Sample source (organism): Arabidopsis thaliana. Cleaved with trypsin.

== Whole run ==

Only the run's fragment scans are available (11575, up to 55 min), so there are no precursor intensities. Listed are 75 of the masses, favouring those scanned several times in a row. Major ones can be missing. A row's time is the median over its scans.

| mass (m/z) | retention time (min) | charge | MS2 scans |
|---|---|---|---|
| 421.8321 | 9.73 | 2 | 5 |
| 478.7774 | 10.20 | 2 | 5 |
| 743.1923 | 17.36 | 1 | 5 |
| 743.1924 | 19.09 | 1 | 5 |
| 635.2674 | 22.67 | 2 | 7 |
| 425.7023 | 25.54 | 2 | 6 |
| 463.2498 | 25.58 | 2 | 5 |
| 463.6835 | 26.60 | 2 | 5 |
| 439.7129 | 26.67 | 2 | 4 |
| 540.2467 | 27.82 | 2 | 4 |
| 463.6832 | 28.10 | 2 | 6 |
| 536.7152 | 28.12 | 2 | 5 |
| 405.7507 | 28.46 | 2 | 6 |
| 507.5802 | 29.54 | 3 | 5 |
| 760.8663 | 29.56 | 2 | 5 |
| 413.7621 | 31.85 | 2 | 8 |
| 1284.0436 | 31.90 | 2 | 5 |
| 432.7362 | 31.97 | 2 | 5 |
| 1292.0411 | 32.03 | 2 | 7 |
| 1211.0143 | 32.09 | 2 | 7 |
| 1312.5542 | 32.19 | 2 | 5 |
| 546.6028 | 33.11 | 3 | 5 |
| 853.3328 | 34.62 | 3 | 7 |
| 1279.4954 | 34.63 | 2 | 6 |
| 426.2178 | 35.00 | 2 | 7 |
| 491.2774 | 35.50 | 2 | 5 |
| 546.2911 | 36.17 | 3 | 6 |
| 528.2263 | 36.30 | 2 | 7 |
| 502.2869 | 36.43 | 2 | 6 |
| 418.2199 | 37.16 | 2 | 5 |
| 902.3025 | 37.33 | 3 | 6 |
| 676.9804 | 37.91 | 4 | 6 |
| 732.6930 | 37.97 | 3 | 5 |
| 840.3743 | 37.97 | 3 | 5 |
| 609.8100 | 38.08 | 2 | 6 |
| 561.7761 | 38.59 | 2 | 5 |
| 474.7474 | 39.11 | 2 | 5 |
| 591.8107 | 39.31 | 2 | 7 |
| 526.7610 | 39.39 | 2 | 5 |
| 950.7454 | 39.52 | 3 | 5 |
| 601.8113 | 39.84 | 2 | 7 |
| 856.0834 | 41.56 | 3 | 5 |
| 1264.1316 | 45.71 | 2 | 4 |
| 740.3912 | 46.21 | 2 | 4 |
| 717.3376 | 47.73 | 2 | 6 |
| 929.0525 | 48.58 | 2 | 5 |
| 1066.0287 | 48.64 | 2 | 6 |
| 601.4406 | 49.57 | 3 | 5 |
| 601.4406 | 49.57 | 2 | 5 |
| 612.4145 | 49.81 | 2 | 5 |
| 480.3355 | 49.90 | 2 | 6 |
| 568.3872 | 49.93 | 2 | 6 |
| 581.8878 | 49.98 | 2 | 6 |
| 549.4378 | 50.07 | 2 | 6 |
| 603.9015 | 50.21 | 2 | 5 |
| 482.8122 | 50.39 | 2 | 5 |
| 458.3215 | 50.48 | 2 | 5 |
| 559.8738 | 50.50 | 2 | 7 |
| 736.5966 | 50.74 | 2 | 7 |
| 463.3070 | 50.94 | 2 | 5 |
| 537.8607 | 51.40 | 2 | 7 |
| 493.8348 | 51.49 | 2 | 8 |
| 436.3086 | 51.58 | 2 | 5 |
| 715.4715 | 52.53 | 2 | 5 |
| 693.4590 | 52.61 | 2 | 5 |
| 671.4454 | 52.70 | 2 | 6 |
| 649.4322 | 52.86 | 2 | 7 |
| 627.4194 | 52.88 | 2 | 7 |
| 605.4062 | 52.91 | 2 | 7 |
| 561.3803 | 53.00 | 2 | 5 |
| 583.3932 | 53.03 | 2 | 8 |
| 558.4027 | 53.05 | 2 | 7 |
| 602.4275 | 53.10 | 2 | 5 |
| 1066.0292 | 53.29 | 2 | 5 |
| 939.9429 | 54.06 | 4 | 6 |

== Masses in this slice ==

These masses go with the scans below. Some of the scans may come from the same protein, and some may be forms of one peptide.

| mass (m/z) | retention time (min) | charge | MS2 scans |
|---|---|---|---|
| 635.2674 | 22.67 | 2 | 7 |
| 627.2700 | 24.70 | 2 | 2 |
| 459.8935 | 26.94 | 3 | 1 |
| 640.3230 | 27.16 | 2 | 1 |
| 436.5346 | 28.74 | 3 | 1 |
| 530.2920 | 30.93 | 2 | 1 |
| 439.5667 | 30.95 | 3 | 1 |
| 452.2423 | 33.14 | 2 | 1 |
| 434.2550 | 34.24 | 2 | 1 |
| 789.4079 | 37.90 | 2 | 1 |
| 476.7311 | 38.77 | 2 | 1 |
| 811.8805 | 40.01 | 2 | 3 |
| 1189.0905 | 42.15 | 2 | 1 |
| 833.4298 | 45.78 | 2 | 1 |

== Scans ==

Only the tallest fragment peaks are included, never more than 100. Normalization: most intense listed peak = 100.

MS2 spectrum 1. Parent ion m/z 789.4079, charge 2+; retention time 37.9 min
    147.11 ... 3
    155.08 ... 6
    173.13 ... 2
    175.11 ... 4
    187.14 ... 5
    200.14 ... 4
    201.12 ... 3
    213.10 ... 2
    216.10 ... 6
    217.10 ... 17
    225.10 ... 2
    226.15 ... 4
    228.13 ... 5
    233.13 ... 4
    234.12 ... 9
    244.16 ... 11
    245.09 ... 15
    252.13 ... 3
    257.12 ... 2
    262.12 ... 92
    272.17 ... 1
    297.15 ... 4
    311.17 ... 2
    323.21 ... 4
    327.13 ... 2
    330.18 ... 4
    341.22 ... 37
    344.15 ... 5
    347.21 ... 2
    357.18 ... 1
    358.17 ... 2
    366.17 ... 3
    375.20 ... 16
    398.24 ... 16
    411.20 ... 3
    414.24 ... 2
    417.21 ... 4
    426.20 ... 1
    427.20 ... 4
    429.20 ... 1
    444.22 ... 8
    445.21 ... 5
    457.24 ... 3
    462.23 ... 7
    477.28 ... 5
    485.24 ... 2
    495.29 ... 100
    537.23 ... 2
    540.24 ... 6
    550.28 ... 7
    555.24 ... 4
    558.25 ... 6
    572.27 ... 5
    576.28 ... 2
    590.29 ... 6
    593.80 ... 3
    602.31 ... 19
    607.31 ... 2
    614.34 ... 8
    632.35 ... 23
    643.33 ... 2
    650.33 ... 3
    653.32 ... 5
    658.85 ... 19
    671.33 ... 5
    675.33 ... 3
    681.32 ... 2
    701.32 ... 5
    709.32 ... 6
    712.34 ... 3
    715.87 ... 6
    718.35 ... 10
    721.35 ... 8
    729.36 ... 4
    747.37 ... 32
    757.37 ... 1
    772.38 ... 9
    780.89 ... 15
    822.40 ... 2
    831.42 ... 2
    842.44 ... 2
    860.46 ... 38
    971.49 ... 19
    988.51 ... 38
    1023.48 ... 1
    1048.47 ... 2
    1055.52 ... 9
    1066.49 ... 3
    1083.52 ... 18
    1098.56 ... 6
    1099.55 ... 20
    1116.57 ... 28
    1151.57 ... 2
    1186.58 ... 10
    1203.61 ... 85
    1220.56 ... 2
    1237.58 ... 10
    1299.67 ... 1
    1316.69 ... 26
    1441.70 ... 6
Peak annotations: y(1)+ +K 147.11, y(2)+ +P 244.16, y(3)+ +P 341.22, y(4)+ +G 398.24, y(5)+ +P 495.29, y(6)+ +H 632.35, y(7)+ +D 747.37, y(8)+ +I 860.46, y(9)+ +Q 988.51, y(10)+ +Q 1116.57, y(11)+ +S 1203.61, y(11)++ 602.31, y(12)+ +L 1316.69, y(12)++ 658.85, y(13)++ +N 715.87, b(2)+ +FN 262.12, b(3)+ +L 375.20, b(4)+ +S 462.23, b(5)+ +Q 590.29, b(6)+ +Q 718.35, b(9)+ +IDH 1083.52, b(11)+ +PG 1237.58, y(2)-H2O+ 226.15, y(3)-H2O+ 323.21, y(7)-H2O+ 729.36, y(8)-H2O+ 842.44, y(9)-NH3+ 971.49, y(10)-H2O+ 1098.56, y(10)-NH3+ 1099.55, y(10)-NH3++ 550.28, y(11)-NH3+ 1186.58, y(11)-NH3++ 593.80, y(12)-NH3+ 1299.67, y(12)-NH3++ 650.33, b(2)-NH3+ 245.09, b(3)-NH3+ 358.17, b(4)-H2O+ 444.22, b(4)-NH3+ 445.21, b(5)-H2O+ 572.27, b(6)-NH3+ 701.32, b(9)-NH3+ 1066.49, b(11)-NH3+ 1220.56, a(2)+ 234.12, a(3)+ 347.21, a(9)+ 1055.52, p-NH3++ 780.89, internal PG 155.08, internal LS-CO 173.13, internal NL-CO 200.14, internal LS 201.12, internal SQ 216.10, internal NL 228.13, internal PGP 252.13, internal QQ 257.12, internal SQQ 344.15, internal IDH 366.17, internal LSQQ 457.24
Peptide: FNLSQQIDHPGPPK (confidence 99%)
Protein: UTP:RNA uridylyltransferase 1 (URT1, O64642)

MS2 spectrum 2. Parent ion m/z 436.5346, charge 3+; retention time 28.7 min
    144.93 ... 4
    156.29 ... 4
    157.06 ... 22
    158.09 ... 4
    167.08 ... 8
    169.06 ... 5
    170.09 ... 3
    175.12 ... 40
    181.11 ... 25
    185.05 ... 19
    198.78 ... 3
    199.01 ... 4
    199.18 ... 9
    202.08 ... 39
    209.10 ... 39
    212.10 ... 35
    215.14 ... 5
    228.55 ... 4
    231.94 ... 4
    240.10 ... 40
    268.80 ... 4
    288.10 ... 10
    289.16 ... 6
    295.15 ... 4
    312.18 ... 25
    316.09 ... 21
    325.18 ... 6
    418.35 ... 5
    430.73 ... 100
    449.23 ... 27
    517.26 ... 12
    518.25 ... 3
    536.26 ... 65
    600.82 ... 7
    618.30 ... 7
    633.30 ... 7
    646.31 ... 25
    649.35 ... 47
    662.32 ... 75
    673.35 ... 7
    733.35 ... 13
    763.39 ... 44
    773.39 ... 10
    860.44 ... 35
Peak annotations: y(1)+ +R 175.12, y(2)+ +H 312.18, y(3)+ +H 449.23, y(4)+ +S 536.26, y(5)+ +L 649.35, y(5)++ 325.18, y(6)+ +N 763.39, y(7)+ +P 860.44, y(7)++ 430.73, b(2)+ +SN 202.08, y(1)-NH3+ 158.09, y(2)-NH3+ 295.15, y(4)-H2O+ 518.25, b(2)-NH3+ 185.05, b(3)-NH3+ 316.09, internal PN 212.10
Peptide: SNMDPNLSHHR (confidence 99%)
Protein: UTP:RNA uridylyltransferase 1 (URT1, O64642)

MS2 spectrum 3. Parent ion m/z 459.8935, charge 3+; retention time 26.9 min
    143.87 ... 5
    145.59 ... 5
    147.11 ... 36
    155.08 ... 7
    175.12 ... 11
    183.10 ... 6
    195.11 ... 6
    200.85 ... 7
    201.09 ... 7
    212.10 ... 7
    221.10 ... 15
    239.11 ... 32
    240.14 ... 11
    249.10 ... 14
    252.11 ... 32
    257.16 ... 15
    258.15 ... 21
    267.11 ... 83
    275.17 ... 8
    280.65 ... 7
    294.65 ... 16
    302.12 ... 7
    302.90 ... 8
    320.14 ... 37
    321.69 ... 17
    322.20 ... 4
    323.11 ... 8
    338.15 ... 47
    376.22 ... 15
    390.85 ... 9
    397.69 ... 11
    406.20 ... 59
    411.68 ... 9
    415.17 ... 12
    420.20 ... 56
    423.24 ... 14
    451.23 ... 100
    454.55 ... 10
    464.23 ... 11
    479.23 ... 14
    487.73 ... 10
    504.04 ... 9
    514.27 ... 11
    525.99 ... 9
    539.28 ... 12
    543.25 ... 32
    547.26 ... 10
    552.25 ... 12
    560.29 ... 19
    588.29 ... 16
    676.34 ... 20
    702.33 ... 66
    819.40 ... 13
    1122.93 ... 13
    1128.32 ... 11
Peak annotations: y(1)+ +K 147.11, y(2)+ +Q 275.17, y(3)+ +T 376.22, y(4)+ +Y 539.28, y(5)+ +H 676.34, y(7)++ +HN 464.23, b(2)+ +HE 267.11, b(3)+ +A 338.15, b(4)+ +L 451.23, b(5)+ +H 588.29, b(5)++ 294.65, b(6)+ +N 702.33, b(7)++ +H 420.20, b(9)++ +YT 552.25, y(2)-H2O+ 257.16, y(2)-NH3+ 258.15, b(2)-H2O+ 249.10, b(3)-H2O+ 320.14, b(7)-NH3++ 411.68, b(9)-H2O++ 543.25, a(2)+ 239.11, a(4)+ 423.24, a(5)+ 560.29, internal EA 201.09, internal HN 252.11, internal NHY 415.17
Peptide: HEALHNHYTQK (confidence 99%)

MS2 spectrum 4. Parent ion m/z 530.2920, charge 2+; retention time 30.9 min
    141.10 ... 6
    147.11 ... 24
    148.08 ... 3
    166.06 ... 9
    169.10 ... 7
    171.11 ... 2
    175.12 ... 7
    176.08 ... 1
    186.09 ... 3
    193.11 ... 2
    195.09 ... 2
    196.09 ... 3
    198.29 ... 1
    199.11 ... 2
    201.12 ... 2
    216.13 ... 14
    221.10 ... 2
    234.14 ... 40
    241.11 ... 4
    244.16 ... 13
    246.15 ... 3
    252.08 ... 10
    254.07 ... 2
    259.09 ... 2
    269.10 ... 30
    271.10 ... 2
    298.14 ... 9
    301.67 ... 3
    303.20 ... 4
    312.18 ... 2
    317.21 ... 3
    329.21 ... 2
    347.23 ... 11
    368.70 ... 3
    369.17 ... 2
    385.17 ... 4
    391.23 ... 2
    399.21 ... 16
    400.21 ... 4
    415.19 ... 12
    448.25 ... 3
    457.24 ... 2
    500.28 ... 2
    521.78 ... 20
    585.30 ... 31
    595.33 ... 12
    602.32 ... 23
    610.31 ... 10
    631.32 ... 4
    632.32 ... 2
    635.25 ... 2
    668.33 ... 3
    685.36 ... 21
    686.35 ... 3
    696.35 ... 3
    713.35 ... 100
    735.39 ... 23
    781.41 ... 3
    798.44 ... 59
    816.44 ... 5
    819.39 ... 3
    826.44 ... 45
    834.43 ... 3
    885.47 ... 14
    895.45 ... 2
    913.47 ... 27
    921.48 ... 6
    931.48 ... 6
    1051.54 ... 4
Peak annotations: y(1)+ +K 147.11, y(2)+ +S 234.14, y(3)+ +L 347.23, b(3)+ +REE 415.19, b(5)+ +LG 585.30, b(6)+ +Q 713.35, b(7)+ +L 826.44, b(8)+ +S 913.47, b(8)++ 457.24, y(2)-H2O+ 216.13, y(3)-H2O+ 329.21, a(6)+ 685.36, a(7)+ 798.44, a(8)+ 885.47, p-NH3++ 521.78, internal LG 171.11, internal GQ 186.09, internal LS 201.12, internal EE 259.09
Peptide: REELGQLSK (confidence 90%)
Protein: UTP:RNA uridylyltransferase 1 (URT1, O64642)

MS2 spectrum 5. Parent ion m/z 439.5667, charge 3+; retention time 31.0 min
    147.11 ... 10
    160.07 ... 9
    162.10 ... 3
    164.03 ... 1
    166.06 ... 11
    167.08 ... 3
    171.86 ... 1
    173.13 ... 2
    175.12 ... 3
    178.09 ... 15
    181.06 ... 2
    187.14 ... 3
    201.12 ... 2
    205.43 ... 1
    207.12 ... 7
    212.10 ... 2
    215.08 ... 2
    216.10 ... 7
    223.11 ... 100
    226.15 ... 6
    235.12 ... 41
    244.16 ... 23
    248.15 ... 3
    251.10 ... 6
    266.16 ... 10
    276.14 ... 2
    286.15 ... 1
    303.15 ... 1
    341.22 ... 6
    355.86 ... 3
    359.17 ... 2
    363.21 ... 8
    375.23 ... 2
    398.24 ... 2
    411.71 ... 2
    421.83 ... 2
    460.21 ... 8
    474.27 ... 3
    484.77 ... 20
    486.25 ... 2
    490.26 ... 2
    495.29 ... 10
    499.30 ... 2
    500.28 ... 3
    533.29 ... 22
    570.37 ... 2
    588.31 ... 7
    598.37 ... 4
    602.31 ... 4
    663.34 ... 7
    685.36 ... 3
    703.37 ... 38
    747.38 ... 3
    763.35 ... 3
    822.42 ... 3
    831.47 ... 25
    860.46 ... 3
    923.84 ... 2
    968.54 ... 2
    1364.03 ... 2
Relative to scan 1, the neutral mass is about 261.12 Da lighter. Shared peaks include scan 1's y(1)+, y(2)+, y(3)+, y(4)+, y(5)+, y(7)+, y(8)+ and y(11)++.
Peak annotations: y(1)+ +K 147.11, y(2)+ +P 244.16, y(3)+ +P 341.22, y(4)+ +G 398.24, y(5)+ +P 495.29, y(5)++ 248.15, y(7)+ +DH 747.38, y(8)+ +I 860.46, y(11)++ +SQQ 602.31, b(2)+ +LS 201.12, b(6)+ 685.36, b(7)+ +H 822.42, b(7)++ 411.71, y(2)-H2O+ 226.15, y(9)-NH3++ 486.25, a(2)+ 173.13
Peptide: LSQQIDHPGPPK (confidence 90%)
Protein: UTP:RNA uridylyltransferase 1 (URT1, O64642)

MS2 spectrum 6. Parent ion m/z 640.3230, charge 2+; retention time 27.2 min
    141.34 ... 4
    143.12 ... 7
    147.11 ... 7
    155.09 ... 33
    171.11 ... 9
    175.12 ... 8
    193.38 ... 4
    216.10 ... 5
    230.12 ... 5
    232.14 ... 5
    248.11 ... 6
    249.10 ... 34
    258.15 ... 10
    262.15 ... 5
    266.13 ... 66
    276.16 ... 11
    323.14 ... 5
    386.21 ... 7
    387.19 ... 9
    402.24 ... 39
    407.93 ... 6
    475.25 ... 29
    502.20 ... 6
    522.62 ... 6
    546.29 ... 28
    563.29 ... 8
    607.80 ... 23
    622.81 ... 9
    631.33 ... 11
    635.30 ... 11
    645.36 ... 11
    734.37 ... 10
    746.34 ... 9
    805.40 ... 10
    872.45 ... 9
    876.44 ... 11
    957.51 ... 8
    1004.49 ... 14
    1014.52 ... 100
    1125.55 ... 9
Peak annotations: y(1)+ +K 147.11, y(2)+ +E 276.16, y(4)+ +AQ 475.25, y(5)+ +A 546.29, y(6)+ +V 645.36, y(9)+ +PSQ 957.51, y(10)+ +G 1014.52, b(2)+ +HQ 266.13, b(3)+ +G 323.14, b(6)+ +PSQ 635.30, b(8)+ +VA 805.40, b(9)+ +A 876.44, b(10)+ +Q 1004.49, y(2)-H2O+ 258.15, y(3)-H2O+ 386.21, y(3)-NH3+ 387.19, y(11)-NH3+ 1125.55, y(11)-NH3++ 563.29, b(2)-H2O+ 248.11, b(2)-NH3+ 249.10, internal VA-CO 143.12, internal VA 171.11, internal SQ 216.10
Peptide: HQGPSQVAAQEK (confidence 99%)
Protein: Chaperone DnaJ-domain superfamily protein (DJC72, Q8L763)

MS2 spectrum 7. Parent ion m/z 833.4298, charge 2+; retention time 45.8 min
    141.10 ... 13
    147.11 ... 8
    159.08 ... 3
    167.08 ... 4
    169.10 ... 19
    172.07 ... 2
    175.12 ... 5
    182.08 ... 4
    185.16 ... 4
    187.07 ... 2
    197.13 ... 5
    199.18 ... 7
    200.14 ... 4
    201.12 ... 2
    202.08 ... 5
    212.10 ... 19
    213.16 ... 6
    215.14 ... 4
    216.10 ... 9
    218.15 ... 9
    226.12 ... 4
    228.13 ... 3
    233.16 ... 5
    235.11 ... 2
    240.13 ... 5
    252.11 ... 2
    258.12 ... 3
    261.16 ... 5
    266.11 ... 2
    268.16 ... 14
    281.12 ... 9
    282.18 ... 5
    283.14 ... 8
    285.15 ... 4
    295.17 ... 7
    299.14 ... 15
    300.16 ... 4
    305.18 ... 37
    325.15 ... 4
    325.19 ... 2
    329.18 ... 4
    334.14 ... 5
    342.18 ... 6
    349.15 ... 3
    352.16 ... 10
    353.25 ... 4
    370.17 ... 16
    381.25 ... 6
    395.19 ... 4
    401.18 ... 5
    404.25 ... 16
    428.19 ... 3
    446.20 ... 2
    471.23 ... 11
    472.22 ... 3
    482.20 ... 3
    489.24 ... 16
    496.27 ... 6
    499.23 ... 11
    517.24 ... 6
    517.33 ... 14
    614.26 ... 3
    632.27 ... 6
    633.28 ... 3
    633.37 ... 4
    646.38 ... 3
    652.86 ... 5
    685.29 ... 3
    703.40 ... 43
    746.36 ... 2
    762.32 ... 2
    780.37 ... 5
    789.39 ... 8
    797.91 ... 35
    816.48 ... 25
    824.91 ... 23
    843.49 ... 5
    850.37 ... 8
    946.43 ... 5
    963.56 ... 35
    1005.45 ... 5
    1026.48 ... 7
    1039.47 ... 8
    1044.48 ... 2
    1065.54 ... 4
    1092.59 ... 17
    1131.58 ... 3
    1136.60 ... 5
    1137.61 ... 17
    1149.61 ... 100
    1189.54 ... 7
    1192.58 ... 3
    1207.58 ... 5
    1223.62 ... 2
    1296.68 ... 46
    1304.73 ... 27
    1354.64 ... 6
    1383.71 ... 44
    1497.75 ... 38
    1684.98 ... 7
Peak annotations: y(1)+ +K 147.11, y(2)+ +A 218.15, y(3)+ +S 305.18, y(4)+ +V 404.25, y(5)+ +L 517.33, y(6)+ +E 646.38, y(7)+ +G 703.40, y(8)+ +L 816.48, y(10)+ +EF 1092.59, y(11)+ +G 1149.61, y(12)+ +F 1296.68, y(13)+ +S 1383.71, y(14)+ +N 1497.75, y(15)++ +P 797.91, b(2)+ +AP 169.10, b(3)+ +N 283.14, b(4)+ +S 370.17, b(5)+ +F 517.24, b(8)+ +GEF 850.37, y(2)-H2O+ 200.14, y(2)-NH3+ 201.12, y(15)-NH3++ 789.39, b(3)-NH3+ 266.11, b(4)-H2O+ 352.16, b(5)-H2O+ 499.23, b(7)-H2O+ 685.29, b(9)-NH3+ 946.43, a(2)+ 141.10, a(4)+ 342.18, a(5)+ 489.24, p-NH3++ 824.91, internal LV-CO 185.16, internal GE 187.07, internal NS 202.08, internal PN 212.10, internal LV 213.16, internal FL-CO 233.16, internal SF 235.11, internal FL 261.16, internal PNS-H2O 281.12, internal PNS 299.14, internal LGE 300.16, internal FGE 334.14, internal NSF 349.15, internal PNSF 446.20, internal PNSFGE 632.27
Peptide: APNSFGEFLGELVSAK (confidence 99%)
Protein: Eukaryotic translation initiation factor isoform 4G-2 (EIF(ISO)4G2, O82233)

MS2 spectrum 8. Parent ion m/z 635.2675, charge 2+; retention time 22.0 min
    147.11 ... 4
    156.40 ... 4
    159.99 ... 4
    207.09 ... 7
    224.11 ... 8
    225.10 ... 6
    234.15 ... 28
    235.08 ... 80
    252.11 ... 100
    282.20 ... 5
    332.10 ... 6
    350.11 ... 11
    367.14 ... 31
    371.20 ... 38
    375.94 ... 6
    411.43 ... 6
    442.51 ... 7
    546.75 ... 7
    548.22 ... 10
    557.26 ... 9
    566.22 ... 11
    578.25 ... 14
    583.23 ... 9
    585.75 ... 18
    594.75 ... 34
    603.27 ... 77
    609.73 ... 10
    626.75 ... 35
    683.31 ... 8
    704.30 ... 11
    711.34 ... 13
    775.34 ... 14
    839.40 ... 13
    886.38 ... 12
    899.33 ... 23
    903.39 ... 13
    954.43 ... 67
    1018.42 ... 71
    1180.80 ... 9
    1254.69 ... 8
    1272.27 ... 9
Peak annotations: y(1)+ +K 147.11, y(2)+ +S 234.15, y(3)+ +H 371.20, y(5)+ +GE 557.26, y(6)+ +M(+15.99) 704.30, y(7)+ +A 775.34, y(8)+ +Q 903.39, y(9)+ +D 1018.42, y(10)++ +H 578.25, b(2)+ +NH 252.11, b(3)+ +D 367.14, b(5)+ +QA 566.22, b(8)+ +M(+15.99)GE 899.33, y(7)-CH4SO+ 711.34, y(8)-CH4SO+ 839.40, y(8)-NH3+ 886.38, y(9)-CH4SO+ 954.43, b(2)-NH3+ 235.08, b(3)-NH3+ 350.11, b(5)-H2O+ 548.22, a(2)+ 224.11, p-CH4SO++ 603.27, p-NH3++ 626.75, internal HS-H2O 207.09, internal HS 225.10
Peptide: NHDQAM(+15.99)GEHSK (confidence 99%)
Protein: UTP:RNA uridylyltransferase 1 (URT1, O64642)

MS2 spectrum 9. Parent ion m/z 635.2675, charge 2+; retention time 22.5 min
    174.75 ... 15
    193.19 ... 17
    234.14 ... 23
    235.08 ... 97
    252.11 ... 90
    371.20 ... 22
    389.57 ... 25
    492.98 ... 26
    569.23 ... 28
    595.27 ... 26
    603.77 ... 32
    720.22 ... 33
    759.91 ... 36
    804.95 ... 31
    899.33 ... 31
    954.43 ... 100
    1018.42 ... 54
The same precursor as scan 8 and at about the same time. Shared peaks include that scan's b(2)+, b(8)+, y(2)+, y(3)+ and y(9)+.
Peak annotations: y(2)+ +SK 234.14, y(3)+ +H 371.20, y(9)+ 1018.42, b(2)+ +NH 252.11, b(8)+ 899.33, y(9)-CH4SO+ 954.43, b(2)-NH3+ 235.08
Peptide: NHDQAM(+15.99)GEHSK (confidence 90%)
Protein: UTP:RNA uridylyltransferase 1 (URT1, O64642)

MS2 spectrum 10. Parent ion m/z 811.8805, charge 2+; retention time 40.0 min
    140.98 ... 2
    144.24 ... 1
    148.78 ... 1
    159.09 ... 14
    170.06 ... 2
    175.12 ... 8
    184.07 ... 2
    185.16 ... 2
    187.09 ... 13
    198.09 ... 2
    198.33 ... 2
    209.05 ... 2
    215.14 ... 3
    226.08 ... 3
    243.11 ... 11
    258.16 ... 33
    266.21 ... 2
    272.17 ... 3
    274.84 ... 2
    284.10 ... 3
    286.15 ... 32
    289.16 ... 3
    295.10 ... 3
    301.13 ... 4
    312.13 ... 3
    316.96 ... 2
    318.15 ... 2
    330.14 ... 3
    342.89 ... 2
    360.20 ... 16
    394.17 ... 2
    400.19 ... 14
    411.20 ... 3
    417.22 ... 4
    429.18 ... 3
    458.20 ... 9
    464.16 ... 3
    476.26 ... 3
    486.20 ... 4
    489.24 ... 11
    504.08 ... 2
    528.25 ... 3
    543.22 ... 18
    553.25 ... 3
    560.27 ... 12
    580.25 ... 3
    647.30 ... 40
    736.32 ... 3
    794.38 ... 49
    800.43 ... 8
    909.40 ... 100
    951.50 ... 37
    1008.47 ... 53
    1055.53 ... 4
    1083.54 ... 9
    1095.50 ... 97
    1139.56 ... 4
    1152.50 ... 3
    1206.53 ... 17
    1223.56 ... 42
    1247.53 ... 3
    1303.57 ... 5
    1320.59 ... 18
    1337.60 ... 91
Peak annotations: y(1)+ +R 175.12, y(2)+ +N 289.16, y(3)+ +A 360.20, y(4)+ +E 489.24, y(5)+ +A 560.27, y(6)+ +S 647.30, y(7)+ +F 794.38, y(8)+ +D 909.40, y(9)+ +V 1008.47, y(10)+ +S 1095.50, y(11)+ +Q 1223.56, y(12)+ +N 1337.60, b(2)+ +VW 286.15, b(3)+ +N 400.19, b(4)+ +Q 528.25, y(11)-NH3+ 1206.53, a(2)+ 258.16, internal NQ 243.11, internal WN 301.13, internal NQS-H2O 312.13, internal NQS 330.14, internal WNQ 429.18, imm. W 159.09
Peptide: VWNQSVDFSAEANR (confidence 99%)
Protein: UTP:RNA uridylyltransferase 1 (URT1, O64642)

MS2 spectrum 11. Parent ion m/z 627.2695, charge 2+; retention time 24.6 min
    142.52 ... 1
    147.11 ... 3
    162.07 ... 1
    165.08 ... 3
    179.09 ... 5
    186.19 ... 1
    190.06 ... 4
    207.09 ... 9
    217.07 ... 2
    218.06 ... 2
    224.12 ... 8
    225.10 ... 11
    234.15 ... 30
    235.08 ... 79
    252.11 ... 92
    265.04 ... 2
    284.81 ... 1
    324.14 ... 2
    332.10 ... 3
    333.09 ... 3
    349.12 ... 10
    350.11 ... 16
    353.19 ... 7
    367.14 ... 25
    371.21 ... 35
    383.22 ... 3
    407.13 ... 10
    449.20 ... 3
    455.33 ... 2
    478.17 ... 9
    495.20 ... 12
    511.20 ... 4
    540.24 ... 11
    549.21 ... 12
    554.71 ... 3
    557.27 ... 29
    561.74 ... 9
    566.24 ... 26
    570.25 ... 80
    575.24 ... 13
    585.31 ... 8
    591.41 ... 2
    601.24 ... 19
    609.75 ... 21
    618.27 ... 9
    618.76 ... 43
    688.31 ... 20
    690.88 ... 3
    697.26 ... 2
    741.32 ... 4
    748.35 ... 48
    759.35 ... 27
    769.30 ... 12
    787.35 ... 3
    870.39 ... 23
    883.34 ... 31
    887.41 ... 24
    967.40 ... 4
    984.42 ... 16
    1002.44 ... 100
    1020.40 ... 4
Relative to scan 8, the neutral mass is about 16.00 Da lighter. The peaks in common include scan 8's b(2)+, b(3)+, b(5)+, y(1)+, y(2)+, y(3)+ and y(5)+. Moved by the same mass: scan 8's b(8)+ to 883.34, y(6)+ to 688.31, y(7)+ to 759.35, y(8)+ to 887.41, y(9)+ to 1002.44.
Peak annotations: y(1)+ +K 147.11, y(2)+ +S 234.15, y(3)+ +H 371.21, y(5)+ +GE 557.27, y(6)+ +M 688.31, y(7)+ +A 759.35, y(8)+ +Q 887.41, y(9)+ +D 1002.44, y(10)++ +H 570.25, b(2)+ +NH 252.11, b(3)+ +D 367.14, b(4)+ +Q 495.20, b(5)+ +A 566.24, b(8)+ +MGE 883.34, b(9)+ +H 1020.40, y(3)-H2O+ 353.19, y(5)-NH3+ 540.24, y(8)-NH3+ 870.39, y(9)-H2O+ 984.42, b(2)-NH3+ 235.08, b(3)-H2O+ 349.12, b(3)-NH3+ 350.11, b(4)-NH3+ 478.17, b(5)-NH3+ 549.21, a(2)+ 224.12, p-H2O++ 618.27, p-NH3++ 618.76, internal HS-H2O 207.09, internal HS 225.10
Peptide: NHDQAMGEHSK (confidence 99%)
Protein: UTP:RNA uridylyltransferase 1 (URT1, O64642)

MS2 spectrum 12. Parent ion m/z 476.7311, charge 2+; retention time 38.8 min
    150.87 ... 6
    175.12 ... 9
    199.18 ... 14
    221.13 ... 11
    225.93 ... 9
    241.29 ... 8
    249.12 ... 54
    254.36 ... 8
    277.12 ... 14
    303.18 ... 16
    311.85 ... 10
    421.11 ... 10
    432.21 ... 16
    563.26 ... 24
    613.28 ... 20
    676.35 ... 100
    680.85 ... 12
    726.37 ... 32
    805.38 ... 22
Peak annotations: y(1)+ +R 175.12, y(2)+ +Q 303.18, y(3)+ +E 432.21, y(4)+ +M 563.26, y(5)+ +L 676.35, y(6)+ +E 805.38, b(2)+ +FE 277.12, a(2)+ 249.12
Peptide: FELMEQR (confidence 99%)
Protein: Protein FLX-like 3 (FLXL3, Q9C717)

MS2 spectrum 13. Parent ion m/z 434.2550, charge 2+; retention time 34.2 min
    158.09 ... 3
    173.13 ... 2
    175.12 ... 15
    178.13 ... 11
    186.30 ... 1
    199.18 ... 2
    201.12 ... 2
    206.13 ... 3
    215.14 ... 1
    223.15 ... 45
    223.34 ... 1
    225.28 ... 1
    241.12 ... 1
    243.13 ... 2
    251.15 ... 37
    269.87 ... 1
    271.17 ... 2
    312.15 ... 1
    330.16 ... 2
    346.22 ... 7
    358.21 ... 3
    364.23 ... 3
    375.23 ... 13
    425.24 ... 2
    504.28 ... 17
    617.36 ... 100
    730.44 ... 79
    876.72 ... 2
Peak annotations: y(1)+ +R 175.12, y(3)+ +TV 375.23, y(4)+ +E 504.28, y(5)+ +I 617.36, y(6)+ +L 730.44, b(2)+ +HL 251.15, b(3)+ +I 364.23, y(1)-NH3+ 158.09, y(3)-NH3+ 358.21, b(3)-H2O+ 346.22, a(2)+ 223.15, p-H2O++ 425.24, internal TV-CO 173.13, internal TV 201.12, internal IE-CO 215.14, internal IE 243.13, internal ETV-H2O 312.15, internal ETV 330.16
Peptide: HLIETVR (confidence 99%)
Protein: Uncharacterized protein (AN1_LOCUS3191, A0A654EFR7)

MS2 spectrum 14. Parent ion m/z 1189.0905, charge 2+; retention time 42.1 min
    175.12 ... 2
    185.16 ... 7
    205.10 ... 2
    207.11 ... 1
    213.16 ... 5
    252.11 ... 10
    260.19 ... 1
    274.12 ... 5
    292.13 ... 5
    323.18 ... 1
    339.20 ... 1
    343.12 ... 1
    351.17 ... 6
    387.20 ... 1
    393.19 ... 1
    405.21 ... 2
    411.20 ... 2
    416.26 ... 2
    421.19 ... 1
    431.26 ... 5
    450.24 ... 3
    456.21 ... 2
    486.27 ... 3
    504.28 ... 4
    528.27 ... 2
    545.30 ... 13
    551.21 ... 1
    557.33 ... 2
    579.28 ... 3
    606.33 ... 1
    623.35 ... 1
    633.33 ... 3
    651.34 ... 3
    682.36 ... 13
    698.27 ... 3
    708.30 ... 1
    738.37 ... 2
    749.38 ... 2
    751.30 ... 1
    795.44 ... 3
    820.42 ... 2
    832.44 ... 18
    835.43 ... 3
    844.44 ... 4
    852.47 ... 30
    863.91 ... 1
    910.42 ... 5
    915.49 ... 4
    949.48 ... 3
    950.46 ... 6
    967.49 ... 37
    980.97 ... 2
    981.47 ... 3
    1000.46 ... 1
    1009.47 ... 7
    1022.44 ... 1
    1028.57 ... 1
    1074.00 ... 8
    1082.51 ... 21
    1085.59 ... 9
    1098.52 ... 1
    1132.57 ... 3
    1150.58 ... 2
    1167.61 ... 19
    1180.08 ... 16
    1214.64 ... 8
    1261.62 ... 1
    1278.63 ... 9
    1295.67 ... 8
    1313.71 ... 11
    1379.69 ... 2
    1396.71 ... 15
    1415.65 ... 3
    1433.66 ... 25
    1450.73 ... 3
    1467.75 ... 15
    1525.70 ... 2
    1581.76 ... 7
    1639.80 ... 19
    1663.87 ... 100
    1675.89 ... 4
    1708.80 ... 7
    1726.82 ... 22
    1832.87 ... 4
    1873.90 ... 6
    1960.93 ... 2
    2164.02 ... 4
Peak annotations: y(2)+ +LK 260.19, y(4)+ +GN 431.26, y(5)+ +N 545.30, y(6)+ +H 682.36, y(7)+ +L 795.44, y(8)+ +G 852.47, y(9)+ +N(+0.98) 967.49, y(11)+ +SL 1167.61, y(12)+ +Q 1295.67, y(13)+ +T 1396.71, y(14)+ +A 1467.75, y(16)+ +GD 1639.80, y(17)+ +S 1726.82, y(17)++ 863.91, y(18)+ +F 1873.90, y(19)+ +S 1960.93, y(19)++ 980.97, y(20)++ +G 1009.47, b(2)+ +LV 213.16, b(5)+ +FGS 504.28, b(6)+ +F 651.34, b(7)+ +S 738.37, b(9)+ +GD 910.42, b(10)+ +A 981.47, b(11)+ +T 1082.51, b(15)+ 1525.70, b(18)+ +GLH 1832.87, y(5)-NH3+ 528.27, y(8)-NH3+ 835.43, y(9)-NH3+ 950.46, y(11)-NH3+ 1150.58, y(12)-NH3+ 1278.63, y(13)-NH3+ 1379.69, y(14)-NH3+ 1450.73, y(17)-H2O+ 1708.80, y(20)-H2O++ 1000.46, y(21)-H2O++ 1074.00, b(5)-H2O+ 486.27, b(6)-H2O+ 633.33, a(2)+ 185.16, p-H2O++ 1180.08, internal FG 205.10, internal FGS-H2O 274.12, internal FGS 292.13
Peptide: LVFGSFSGDATQSLN(+0.98)GLHNGNLK (confidence 99%)
Protein: UTP:RNA uridylyltransferase 1 (URT1, O64642)

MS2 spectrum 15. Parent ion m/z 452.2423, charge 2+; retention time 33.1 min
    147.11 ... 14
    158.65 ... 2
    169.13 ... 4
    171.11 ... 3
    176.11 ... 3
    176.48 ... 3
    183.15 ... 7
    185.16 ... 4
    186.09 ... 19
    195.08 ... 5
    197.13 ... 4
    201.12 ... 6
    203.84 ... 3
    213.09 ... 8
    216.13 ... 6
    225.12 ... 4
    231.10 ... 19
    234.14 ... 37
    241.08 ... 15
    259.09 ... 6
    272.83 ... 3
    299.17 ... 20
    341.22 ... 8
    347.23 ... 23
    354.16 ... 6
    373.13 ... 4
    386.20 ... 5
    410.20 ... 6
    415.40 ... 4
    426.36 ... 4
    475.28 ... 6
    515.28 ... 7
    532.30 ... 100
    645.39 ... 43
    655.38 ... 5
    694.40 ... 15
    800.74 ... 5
Compared with scan 4, this peptide measures about 156.10 Da lighter. Shared peaks include that scan's y(1)+, y(2)+ and y(3)+. Shifted by that mass: that scan's b(3)+ to 259.09 (b(2)+ here).
Peak annotations: y(1)+ +K 147.11, y(2)+ +S 234.14, y(3)+ +L 347.23, y(4)+ +Q 475.28, y(5)+ +G 532.30, y(6)+ +L 645.39, b(2)+ +EE 259.09, y(2)-H2O+ 216.13, y(5)-NH3+ 515.28, b(2)-H2O+ 241.08, b(3)-H2O+ 354.16, a(2)+ 231.10, internal LG 171.11, internal GQ 186.09, internal LS 201.12, internal LGQ 299.17
Peptide: EELGQLSK (confidence 99%)
Protein: UTP:RNA uridylyltransferase 1 (URT1, O64642)

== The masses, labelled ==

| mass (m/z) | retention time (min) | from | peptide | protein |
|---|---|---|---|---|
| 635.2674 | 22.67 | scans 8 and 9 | NHDQAM(+15.99)GEHSK | URT1 |
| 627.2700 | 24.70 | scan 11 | NHDQAMGEHSK | URT1 |
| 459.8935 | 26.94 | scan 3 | HEALHNHYTQK | - |
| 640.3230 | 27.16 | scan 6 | HQGPSQVAAQEK | DJC72 |
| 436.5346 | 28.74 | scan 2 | SNMDPNLSHHR | URT1 |
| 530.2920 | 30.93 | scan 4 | REELGQLSK | URT1 |
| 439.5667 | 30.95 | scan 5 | LSQQIDHPGPPK | URT1 |
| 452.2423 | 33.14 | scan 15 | EELGQLSK | URT1 |
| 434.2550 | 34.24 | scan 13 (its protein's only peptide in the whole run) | HLIETVR | Uncharacterized protein (A0A654EFR7) (rests on one peptide) |
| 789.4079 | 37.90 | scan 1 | FNLSQQIDHPGPPK | URT1 |
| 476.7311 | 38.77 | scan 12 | FELMEQR | FLXL3 |
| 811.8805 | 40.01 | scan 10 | VWNQSVDFSAEANR | URT1 |
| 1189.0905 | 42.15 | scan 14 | LVFGSFSGDATQSLN(+0.98)GLHNGNLK | URT1 |
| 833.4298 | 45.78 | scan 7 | APNSFGEFLGELVSAK | EIF(ISO)4G2 |

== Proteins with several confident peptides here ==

- Scans 1, 2, 4, 5, 8, 9, 10, 11, 14 and 15: 8 peptides of UTP:RNA uridylyltransferase 1 (URT1, O64642). These scans cover residues 155-177, 197-207, 268-292, 304-317 and 347-355 of its 764 residues.